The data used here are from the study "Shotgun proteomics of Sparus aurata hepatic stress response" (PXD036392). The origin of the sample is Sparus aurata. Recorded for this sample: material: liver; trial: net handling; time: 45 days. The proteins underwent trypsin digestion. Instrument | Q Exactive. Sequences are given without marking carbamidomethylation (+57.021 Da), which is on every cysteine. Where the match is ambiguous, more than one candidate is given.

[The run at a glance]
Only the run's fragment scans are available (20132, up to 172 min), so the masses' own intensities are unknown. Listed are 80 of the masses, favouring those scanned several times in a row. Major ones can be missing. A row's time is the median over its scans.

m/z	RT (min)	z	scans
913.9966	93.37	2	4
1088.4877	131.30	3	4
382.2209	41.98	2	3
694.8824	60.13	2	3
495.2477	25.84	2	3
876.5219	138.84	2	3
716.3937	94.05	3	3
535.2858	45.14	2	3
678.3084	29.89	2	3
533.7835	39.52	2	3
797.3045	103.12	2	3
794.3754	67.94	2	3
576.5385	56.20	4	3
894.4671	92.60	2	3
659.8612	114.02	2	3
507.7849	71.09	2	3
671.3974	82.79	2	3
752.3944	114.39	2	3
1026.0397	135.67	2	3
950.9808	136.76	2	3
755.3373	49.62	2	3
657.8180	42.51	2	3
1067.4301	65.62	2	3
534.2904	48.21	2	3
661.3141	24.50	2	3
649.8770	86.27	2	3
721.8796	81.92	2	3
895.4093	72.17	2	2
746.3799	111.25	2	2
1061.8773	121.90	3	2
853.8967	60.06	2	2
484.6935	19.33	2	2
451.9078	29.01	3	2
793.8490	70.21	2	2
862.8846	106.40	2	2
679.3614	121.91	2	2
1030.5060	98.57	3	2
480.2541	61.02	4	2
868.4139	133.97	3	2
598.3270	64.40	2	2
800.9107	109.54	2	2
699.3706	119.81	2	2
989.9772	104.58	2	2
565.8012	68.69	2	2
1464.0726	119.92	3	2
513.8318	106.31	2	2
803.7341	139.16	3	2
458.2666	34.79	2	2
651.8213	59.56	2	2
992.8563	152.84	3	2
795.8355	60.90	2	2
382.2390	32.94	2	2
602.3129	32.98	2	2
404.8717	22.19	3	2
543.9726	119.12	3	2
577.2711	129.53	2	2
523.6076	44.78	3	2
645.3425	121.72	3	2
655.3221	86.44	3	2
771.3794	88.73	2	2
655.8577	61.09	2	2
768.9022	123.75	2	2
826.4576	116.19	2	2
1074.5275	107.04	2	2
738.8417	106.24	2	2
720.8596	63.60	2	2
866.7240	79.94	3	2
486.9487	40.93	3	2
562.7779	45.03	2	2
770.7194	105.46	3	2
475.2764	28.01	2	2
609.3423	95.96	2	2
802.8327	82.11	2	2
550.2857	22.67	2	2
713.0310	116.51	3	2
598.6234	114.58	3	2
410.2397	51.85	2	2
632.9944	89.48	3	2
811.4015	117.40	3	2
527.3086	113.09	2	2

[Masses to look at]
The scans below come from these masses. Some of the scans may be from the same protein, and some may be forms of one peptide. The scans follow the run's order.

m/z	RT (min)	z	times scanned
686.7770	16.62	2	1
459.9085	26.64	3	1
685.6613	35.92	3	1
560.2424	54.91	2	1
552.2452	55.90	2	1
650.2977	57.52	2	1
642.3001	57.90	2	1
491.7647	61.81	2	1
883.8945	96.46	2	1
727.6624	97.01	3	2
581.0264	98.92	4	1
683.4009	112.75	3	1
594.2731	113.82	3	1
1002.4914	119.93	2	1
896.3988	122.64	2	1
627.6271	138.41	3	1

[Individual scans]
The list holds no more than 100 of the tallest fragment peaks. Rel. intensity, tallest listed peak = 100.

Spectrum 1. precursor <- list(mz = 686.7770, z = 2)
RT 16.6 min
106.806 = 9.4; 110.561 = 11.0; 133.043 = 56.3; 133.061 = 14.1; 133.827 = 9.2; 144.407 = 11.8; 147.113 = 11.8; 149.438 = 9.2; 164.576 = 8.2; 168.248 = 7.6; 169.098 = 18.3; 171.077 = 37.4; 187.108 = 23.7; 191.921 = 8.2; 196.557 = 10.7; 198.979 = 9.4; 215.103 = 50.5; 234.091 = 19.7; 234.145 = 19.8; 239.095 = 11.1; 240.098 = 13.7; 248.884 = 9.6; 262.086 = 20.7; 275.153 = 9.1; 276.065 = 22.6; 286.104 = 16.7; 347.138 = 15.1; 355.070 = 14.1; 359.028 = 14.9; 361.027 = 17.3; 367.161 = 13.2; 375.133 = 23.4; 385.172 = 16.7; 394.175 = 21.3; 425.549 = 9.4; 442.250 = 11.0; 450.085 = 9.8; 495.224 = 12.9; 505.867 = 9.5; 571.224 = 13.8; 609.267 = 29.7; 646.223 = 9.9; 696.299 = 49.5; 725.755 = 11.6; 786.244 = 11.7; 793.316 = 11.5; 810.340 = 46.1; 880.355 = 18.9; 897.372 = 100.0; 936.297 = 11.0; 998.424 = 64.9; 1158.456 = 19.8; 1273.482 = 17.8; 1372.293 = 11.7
Peak assignments:
- y1, 147.113
- y2, 234.145
- y3, 394.175
- y4, 495.224
- y5, 609.267
- y6, 696.299
- y7, 810.340
- y8, 897.372
- y9, 998.424
- y10, 1158.456
- y11, 1273.482
- b2, 215.103
- b3, 375.133
- y7-NH3, 793.316
- y8-NH3, 880.355
- a2, 187.108
- a3, 347.138
- CT-CO internal, 234.091
- CT internal, 262.086
- DC internal, 276.065
- immonium C(cam), 133.043
Match: VDCTSNSNTCSK (prob. 99%)
Source protein: Protein disulfide-isomerase (PDIA3, A0A671XUZ4)

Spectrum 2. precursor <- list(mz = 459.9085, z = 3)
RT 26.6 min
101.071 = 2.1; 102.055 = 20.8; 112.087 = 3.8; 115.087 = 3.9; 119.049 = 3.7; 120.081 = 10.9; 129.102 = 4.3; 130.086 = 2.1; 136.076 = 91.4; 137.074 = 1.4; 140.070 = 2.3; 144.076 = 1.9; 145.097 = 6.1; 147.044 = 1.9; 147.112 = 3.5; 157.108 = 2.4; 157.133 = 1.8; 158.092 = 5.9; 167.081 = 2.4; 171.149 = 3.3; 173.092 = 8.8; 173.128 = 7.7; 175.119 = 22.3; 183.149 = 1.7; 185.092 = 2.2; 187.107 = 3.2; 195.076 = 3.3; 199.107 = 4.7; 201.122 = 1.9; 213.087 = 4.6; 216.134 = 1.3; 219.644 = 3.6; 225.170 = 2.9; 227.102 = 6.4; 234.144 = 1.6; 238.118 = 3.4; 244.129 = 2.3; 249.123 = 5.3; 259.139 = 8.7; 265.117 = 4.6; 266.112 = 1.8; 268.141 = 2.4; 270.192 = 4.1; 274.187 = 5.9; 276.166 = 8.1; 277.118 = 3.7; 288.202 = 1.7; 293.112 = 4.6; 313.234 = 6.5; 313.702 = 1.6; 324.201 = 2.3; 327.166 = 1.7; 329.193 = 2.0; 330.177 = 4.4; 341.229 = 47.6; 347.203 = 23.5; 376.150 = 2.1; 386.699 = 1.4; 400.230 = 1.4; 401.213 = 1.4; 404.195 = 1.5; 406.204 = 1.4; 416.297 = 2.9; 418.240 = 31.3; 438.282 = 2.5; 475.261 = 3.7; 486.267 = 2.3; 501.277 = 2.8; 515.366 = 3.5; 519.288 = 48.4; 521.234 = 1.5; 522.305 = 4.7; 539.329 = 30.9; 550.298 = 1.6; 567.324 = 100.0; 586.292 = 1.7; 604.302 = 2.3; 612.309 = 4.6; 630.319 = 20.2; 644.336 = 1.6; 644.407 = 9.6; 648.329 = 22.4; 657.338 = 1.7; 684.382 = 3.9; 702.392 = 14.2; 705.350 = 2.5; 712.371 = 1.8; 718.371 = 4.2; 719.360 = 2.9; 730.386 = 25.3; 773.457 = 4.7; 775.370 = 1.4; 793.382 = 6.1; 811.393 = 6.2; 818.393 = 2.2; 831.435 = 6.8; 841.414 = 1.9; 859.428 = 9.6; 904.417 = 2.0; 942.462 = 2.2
Peak assignments:
- y1, 175.119
- y2, 276.166
- y3, 347.203
- y4, 418.240
- y5, 519.288
- y6, 648.329
- y7, 811.393
- y7^2+, 406.204
- b2, 270.192
- b3, 341.229
- b4, 438.282
- b4^2+, 219.644
- b5, 567.324
- b6, 730.386
- b7, 859.428
- y1-H2O, 157.108
- y1-NH3, 158.092
- y2-NH3, 259.139
- y3-H2O, 329.193
- y3-NH3, 330.177
- y4-H2O, 400.230
- y4-NH3, 401.213
- y5-H2O, 501.277
- y6-H2O, 630.319
- y7-H2O, 793.382
- b3-NH3, 324.201
- b5-NH3, 550.298
- b6-H2O, 712.371
- b7-H2O, 841.414
- b8-H2O, 942.462
- a3, 313.234
- a5, 539.329
- a6, 702.392
- a7, 831.435
- TA-CO internal, 145.097
- TA internal, 173.092
- PE-CO internal, 199.107
- PE internal, 227.102
- TAA internal, 244.129
- EY-CO internal, 265.117
- EY internal, 293.112
- immonium E, 102.055
- immonium R-NH3, 112.087
- immonium Y, 136.076
Match: RLAPEYETAATR (prob. 99%)
Source protein: Protein disulfide-isomerase (PDIA3, A0A671XUZ4)

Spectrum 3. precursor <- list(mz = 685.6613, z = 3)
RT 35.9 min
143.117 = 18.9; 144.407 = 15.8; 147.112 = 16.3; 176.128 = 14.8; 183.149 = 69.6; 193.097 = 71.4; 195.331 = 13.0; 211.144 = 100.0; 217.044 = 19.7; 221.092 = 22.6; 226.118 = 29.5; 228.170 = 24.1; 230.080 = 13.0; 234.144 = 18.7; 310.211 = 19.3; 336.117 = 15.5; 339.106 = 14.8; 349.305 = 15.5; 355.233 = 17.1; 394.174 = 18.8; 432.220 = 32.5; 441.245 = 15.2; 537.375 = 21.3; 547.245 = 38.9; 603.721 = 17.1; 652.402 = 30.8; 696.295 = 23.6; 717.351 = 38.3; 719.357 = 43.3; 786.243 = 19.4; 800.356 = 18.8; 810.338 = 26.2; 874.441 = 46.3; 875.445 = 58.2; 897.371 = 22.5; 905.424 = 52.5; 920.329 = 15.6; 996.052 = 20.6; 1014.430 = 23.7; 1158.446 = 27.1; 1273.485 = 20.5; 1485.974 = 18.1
Peak assignments:
- y1, 147.112
- y2, 234.144
- y3, 394.174
- y6, 696.295
- y7, 810.338
- y8, 897.371
- y10, 1158.446
- y11, 1273.485
- y14^2+, 800.356
- y16^2+, 905.424
- b3-H2O, 226.118
- VPL internal, 310.211
- PLVKV internal, 537.375
- PLVKVD internal, 652.402
Match: GSVPLVKVDCTSNSNTCSK selected as M+2 (prob. 99%)
Source protein: Protein disulfide-isomerase (PDIA3, A0A671XUZ4)

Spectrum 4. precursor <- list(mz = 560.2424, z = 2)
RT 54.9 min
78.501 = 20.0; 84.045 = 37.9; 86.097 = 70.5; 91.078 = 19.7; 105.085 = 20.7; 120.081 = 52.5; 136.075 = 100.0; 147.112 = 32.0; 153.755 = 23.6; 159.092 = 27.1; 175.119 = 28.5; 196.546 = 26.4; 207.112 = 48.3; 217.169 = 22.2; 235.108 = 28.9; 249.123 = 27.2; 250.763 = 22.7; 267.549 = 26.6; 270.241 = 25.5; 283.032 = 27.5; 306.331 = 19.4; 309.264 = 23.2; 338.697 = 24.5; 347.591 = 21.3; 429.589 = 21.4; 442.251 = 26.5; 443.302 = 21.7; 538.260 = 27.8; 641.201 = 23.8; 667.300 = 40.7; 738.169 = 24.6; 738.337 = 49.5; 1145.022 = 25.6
Peak assignments:
- y1, 175.119
- y4, 538.260
- y5, 667.300
- y6, 738.337
- b2, 235.108
- a2, 207.112
- immonium E-H2O, 84.045
- immonium F, 120.081
- immonium Y, 136.075
Match: YAM(+15.99)AEEFSR (prob. 99%)
Source protein: Protein disulfide-isomerase (PDIA3, A0A671XUZ4)

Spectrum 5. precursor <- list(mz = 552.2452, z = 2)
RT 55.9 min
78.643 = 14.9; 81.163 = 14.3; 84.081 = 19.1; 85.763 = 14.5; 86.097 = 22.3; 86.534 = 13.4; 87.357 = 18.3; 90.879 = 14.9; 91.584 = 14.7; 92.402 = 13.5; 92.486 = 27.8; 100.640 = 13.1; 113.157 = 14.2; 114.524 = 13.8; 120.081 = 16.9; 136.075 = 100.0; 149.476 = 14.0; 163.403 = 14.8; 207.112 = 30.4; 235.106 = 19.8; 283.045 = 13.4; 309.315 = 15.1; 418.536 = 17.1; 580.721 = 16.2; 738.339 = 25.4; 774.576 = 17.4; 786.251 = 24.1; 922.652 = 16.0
Peak assignments:
- y6, 738.339
- b2, 235.106
- a2, 207.112
- immonium F, 120.081
- immonium Y, 136.075
Match: YAMAEEFSR (prob. 90%)
Source protein: Protein disulfide-isomerase (PDIA3, A0A671XUZ4)

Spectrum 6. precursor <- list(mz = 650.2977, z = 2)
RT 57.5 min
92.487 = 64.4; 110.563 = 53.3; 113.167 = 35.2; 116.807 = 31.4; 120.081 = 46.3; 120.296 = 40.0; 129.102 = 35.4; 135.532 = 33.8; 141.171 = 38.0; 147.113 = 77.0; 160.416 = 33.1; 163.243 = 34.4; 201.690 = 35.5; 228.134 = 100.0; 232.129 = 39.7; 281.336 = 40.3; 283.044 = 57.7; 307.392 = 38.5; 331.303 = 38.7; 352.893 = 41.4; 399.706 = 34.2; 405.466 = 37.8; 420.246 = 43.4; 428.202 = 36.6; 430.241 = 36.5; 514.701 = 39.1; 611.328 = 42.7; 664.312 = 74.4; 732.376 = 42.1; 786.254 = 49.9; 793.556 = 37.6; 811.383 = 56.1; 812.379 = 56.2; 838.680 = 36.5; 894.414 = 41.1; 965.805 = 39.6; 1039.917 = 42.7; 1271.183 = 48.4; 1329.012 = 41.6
Peak assignments:
- y1, 147.113
- y4, 420.246
- y6, 664.312
- y7, 811.383
- b2, 228.134
- y1-H2O, 129.102
- y8-CH4SO, 894.414
- immonium F, 120.081
Match: LNNM(+15.99)FEDSSVK (prob. 99%)
Source protein: Protein disulfide-isomerase (PDIA3, A0A671XUZ4)

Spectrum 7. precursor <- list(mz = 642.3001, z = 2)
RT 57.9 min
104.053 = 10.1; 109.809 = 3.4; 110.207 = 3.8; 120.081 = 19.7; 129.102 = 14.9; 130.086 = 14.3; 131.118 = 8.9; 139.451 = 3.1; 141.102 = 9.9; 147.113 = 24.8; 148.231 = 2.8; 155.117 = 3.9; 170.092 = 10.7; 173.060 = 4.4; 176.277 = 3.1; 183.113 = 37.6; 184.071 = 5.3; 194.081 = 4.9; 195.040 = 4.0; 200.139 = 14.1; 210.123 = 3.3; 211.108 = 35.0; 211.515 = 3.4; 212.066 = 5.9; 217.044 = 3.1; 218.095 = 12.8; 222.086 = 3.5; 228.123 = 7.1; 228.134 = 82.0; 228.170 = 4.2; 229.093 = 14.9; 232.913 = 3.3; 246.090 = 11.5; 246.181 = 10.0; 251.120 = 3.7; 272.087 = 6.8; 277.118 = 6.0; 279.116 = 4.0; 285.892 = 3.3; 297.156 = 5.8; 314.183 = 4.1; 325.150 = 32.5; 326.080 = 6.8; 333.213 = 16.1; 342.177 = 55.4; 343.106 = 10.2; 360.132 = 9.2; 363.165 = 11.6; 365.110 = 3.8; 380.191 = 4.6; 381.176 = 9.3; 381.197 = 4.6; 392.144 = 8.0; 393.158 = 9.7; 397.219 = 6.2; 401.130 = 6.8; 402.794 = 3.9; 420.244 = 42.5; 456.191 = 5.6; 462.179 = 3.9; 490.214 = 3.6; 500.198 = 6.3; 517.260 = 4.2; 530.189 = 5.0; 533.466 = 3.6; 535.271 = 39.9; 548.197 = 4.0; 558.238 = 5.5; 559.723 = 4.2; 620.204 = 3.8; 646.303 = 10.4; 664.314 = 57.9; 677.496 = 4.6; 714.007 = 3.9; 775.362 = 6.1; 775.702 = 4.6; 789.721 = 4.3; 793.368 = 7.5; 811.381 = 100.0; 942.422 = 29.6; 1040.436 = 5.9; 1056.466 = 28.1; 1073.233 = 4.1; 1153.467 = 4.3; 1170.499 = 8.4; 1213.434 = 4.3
Relative to scan 6, the neutral mass is about 16.00 Da lighter. Shared peaks include scan 6's b2, y1, y4, y6 and y7.
Peak assignments:
- y1, 147.113
- y2, 246.181
- y3, 333.213
- y4, 420.244
- y5, 535.271
- y6, 664.314
- y7, 811.381
- y8, 942.422
- y9, 1056.466
- y10, 1170.499
- b2, 228.134
- b3, 342.177
- y1-H2O, 129.102
- y1-NH3, 130.086
- y2-H2O, 228.170
- y5-H2O, 517.260
- y6-H2O, 646.303
- y7-H2O, 793.368
- b2-H2O, 210.123
- b2-NH3, 211.108
- b3-NH3, 325.150
- b4-NH3, 456.191
- a2, 200.139
- a3, 314.183
- NM-CO internal, 218.095
- NN internal, 229.093
- NM internal, 246.090
- MF-CO internal, 251.120
- FE internal, 277.118
- MF internal, 279.116
- NNM internal, 360.132
- FED internal, 392.144
- NMF internal, 393.158
- immonium M, 104.053
- immonium F, 120.081
Match: LNNMFEDSSVK (prob. 99%)
Source protein: Protein disulfide-isomerase (PDIA3, A0A671XUZ4)

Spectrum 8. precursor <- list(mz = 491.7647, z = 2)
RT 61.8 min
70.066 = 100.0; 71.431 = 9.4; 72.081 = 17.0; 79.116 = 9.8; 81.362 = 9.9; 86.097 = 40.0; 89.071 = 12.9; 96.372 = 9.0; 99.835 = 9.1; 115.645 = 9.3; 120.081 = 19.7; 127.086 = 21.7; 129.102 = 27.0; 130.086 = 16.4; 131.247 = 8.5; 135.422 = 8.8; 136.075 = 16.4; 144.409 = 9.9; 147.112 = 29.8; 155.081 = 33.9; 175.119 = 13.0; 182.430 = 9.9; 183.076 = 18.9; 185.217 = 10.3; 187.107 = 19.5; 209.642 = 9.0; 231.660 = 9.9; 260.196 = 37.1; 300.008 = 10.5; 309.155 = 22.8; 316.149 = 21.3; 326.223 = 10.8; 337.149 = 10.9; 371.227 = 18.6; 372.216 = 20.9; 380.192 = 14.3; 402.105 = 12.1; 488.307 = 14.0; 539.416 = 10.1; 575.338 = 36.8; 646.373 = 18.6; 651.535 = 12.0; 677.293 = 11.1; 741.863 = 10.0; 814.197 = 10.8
Peak assignments:
- y1, 147.112
- y2, 260.196
- y4, 488.307
- y5, 575.338
- y6, 646.373
- y7^2+, 372.216
- b2, 183.076
- b4, 337.149
- y1-H2O, 129.102
- y1-NH3, 130.086
- y3-H2O, 371.227
- a2, 155.081
- a4, 309.155
- SV internal, 187.107
- SVE internal, 316.149
- immonium P, 70.066
- immonium V, 72.081
- immonium L/I, 86.097
Match: (-17.03)-QAGPASVELK (prob. 99%)
Source protein: Protein disulfide-isomerase (PDIA3, A0A671XUZ4)

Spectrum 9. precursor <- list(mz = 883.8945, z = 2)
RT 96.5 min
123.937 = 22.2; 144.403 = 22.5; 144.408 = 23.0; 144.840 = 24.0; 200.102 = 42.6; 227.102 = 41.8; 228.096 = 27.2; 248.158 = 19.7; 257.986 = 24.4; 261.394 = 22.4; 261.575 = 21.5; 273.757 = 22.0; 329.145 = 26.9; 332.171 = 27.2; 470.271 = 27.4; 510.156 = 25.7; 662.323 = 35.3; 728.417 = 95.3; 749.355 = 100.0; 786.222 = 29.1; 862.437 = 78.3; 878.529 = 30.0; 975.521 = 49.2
Peak assignments:
- y2, 248.158
- y6, 662.323
- y7, 749.355
- y8, 862.437
Match: (+42.01)-MKMEDMPLSGQDNTK (prob. 90%)
Source protein: Ataxin-7-like protein 3 (atxn7l3a, A0A671YNY4)

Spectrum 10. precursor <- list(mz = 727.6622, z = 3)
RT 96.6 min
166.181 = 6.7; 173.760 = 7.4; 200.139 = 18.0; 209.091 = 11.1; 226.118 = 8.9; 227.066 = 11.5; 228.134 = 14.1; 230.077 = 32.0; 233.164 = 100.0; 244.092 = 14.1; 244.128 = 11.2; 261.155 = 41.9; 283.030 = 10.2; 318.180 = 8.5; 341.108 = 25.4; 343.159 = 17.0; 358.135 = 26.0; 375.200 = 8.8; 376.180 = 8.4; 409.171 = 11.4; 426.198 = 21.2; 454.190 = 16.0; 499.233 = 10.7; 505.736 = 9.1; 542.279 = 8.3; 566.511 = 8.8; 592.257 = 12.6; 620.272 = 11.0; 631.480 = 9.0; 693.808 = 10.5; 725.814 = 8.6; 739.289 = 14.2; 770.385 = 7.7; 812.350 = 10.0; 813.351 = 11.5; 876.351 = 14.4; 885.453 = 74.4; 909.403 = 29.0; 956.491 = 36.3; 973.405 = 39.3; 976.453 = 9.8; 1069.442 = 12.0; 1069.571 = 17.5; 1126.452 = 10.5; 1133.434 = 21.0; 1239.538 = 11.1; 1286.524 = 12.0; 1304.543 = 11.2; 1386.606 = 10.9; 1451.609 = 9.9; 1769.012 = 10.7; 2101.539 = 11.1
Peak assignments:
- y3, 376.180
- y5, 592.257
- y6, 739.289
- y7, 876.351
- y8, 973.405
- y9, 1133.434
- y12^2+, 725.814
- b2, 261.155
- y2-NH3, 244.128
- y7-CH4SO, 812.350
- y8-CH4SO, 909.403
- y9-CH4SO, 1069.442
- y11-CH4SO, 1239.538
- y11-NH3, 1286.524
- y12-CH4SO, 1386.606
- y12-CH4SO^2+, 693.808
- a2, 233.164
- IFG internal, 318.180
- DNI internal, 343.159
- QDN internal, 358.135
- NIF internal, 375.200
Match: FIQDNIFGICPHM(+15.99)TDDNK (prob. 90%)
Source protein: Protein disulfide-isomerase (PDIA3, A0A671XUZ4)

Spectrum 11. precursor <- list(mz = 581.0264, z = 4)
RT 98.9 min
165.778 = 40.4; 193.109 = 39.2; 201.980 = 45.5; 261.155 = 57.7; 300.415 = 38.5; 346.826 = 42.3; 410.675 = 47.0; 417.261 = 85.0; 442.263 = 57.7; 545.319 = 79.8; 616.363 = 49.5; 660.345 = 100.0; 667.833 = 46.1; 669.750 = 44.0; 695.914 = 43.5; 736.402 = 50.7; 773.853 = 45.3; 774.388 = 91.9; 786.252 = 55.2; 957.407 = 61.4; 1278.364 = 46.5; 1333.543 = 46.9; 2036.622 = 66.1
Peak assignments:
- y2, 261.155
- y8, 957.407
- b3, 417.261
- b4, 545.319
- b5, 660.345
- b6, 774.388
Match: RFIQDNIFGICPHMTDDNK (prob. 90%)
Source protein: Protein disulfide-isomerase (PDIA3, A0A671XUZ4)

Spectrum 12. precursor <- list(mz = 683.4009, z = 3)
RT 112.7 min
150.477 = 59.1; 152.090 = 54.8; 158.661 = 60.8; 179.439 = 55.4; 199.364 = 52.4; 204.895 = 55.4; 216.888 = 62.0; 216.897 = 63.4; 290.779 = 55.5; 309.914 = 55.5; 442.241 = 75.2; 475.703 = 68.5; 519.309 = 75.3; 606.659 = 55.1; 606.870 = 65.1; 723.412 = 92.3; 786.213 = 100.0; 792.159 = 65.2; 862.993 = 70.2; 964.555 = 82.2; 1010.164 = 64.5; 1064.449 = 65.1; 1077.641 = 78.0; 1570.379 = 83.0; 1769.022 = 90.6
Peak assignments:
- y5, 519.309
- b6, 723.412
- b8, 964.555
- b9, 1077.641
Match: LRDPLQLQLPVQQLTASK (prob. 60%)
Source protein: Calcium uniporter protein (MCU, A0A671YNJ1), if the peptide is right

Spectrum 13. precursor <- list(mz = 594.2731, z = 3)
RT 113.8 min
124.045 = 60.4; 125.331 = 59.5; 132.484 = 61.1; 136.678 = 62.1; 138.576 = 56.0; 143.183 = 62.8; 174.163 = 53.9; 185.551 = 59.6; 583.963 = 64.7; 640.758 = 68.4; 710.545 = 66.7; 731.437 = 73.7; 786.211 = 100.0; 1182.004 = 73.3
Peak assignments:
- y9^2+, 640.758
Match: QMIKCEHCDRTFR (prob. 60%)
Source protein: C2H2-type domain-containing protein (A0A671UBR9), if the peptide is right

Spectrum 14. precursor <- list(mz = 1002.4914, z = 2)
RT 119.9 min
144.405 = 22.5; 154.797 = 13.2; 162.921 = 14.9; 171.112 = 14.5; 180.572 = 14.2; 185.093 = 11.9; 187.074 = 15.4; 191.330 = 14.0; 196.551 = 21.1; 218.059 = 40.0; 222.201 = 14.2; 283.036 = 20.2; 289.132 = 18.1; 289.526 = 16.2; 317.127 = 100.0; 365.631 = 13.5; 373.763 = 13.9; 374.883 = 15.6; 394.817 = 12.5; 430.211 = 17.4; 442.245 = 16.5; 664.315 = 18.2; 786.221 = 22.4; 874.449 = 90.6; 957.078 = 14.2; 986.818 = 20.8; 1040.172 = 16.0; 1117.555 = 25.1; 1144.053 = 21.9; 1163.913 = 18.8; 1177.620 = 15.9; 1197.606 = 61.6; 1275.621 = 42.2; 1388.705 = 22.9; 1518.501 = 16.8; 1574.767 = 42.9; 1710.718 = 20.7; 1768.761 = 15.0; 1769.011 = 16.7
Peak assignments:
- y6, 664.315
- y8, 874.449
- y10, 1117.555
- y12, 1275.621
- y13, 1388.705
- y15, 1574.767
- b2, 218.059
- b3, 317.127
- b4, 430.211
- a3, 289.132
- IG internal, 171.112
Match: CGVIGEIGTGWPITESEAK (prob. 90%)
Source protein: N-acetyltaurine hydrolase (PTER, A0A671VWX0)

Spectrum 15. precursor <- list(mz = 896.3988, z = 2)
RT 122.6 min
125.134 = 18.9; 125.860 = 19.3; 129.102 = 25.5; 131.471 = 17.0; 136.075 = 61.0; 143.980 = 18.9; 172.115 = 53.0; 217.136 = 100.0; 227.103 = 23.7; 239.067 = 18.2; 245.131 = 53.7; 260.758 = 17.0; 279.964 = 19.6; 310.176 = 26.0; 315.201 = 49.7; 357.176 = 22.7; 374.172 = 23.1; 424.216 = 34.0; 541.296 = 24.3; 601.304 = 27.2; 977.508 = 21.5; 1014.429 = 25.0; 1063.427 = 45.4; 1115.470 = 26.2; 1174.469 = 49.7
Peak assignments:
- y2, 310.176
- y3, 424.216
- y8, 1063.427
- b2, 245.131
- b3, 374.172
- b5, 601.304
- y1-H2O, 129.102
- y9-NH3, 1174.469
- a2, 217.136
- LEN internal, 357.176
- immonium Y, 136.075
Match: MLENLQDDFDFNYK (prob. 90%)
Source protein: Signal transducer and activator of transcription (STAT3, A0A671XUB0)

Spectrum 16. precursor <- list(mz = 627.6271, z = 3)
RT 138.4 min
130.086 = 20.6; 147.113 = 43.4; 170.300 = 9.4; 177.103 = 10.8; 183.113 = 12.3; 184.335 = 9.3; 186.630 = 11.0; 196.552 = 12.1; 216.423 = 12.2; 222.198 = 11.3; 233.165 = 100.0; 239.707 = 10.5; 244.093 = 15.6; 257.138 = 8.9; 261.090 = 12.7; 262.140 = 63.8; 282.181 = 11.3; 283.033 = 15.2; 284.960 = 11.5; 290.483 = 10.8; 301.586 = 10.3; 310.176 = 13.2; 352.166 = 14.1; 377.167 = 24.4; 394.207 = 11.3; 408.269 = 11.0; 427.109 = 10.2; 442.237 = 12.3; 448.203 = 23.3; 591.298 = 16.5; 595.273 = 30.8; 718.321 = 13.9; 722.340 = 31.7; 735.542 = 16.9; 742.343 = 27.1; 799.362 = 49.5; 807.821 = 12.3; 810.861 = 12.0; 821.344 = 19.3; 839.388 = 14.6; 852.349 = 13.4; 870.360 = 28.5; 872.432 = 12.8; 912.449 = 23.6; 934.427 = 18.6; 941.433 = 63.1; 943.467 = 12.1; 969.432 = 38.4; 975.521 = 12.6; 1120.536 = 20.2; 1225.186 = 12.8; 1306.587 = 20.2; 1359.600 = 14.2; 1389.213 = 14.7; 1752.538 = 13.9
Peak assignments:
- y1, 147.113
- y2, 262.140
- y3, 377.167
- y4, 448.203
- y5, 595.273
- y6, 742.343
- y7, 799.362
- y8, 912.449
- y12, 1306.587
- y15^2+, 810.861
- b8, 870.360
- b9, 969.432
- y1-NH3, 130.086
- b8-H2O, 852.349
- a2, 233.165
- a9, 941.433
- DQ internal, 244.093
- GFF internal, 352.166
Match: FIADQDASVIGFFADDK with a sodium ion in place of a proton (+21.982 Da); the site is not settled (prob. 90%)
Source protein: Protein disulfide-isomerase (PDIA3, A0A671XUZ4)

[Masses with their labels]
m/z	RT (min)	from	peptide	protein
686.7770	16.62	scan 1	VDCTSNSNTCSK	PDIA3
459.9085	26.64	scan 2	RLAPEYETAATR	PDIA3
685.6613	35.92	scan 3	GSVPLVKVDCTSNSNTCSK selected as M+2	PDIA3
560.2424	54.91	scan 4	YAM(+15.99)AEEFSR	PDIA3
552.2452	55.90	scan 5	YAMAEEFSR	PDIA3
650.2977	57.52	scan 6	LNNM(+15.99)FEDSSVK	PDIA3
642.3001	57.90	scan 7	LNNMFEDSSVK	PDIA3
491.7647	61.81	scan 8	(-17.03)-QAGPASVELK	PDIA3
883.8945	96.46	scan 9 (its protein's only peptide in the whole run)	(+42.01)-MKMEDMPLSGQDNTK	atxn7l3a (rests on one peptide)
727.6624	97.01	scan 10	FIQDNIFGICPHM(+15.99)TDDNK	PDIA3
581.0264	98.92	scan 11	RFIQDNIFGICPHMTDDNK	PDIA3
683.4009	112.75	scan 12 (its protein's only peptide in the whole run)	LRDPLQLQLPVQQLTASK (uncertain)	MCU, if the peptide is right (rests on one peptide)
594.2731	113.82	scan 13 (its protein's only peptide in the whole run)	QMIKCEHCDRTFR (uncertain)	C2H2-type domain-containing protein (A0A671UBR9), if the peptide is right (rests on one peptide)
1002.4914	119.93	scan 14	CGVIGEIGTGWPITESEAK	PTER
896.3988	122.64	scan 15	MLENLQDDFDFNYK	STAT3
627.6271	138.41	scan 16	FIADQDASVIGFFADDK + a sodium ion in place of a proton (+21.982 Da) (site open)	PDIA3

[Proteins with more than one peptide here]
- Scans 1, 2, 3, 4, 5, 6, 7, 8, 10, 11 and 16: 9 peptides of Protein disulfide-isomerase (PDIA3, A0A671XUZ4). These scans cover residues 55-66, 69-87, 124-133, 141-157, 204-214, 227-245 and 329-337 of its 504 residues.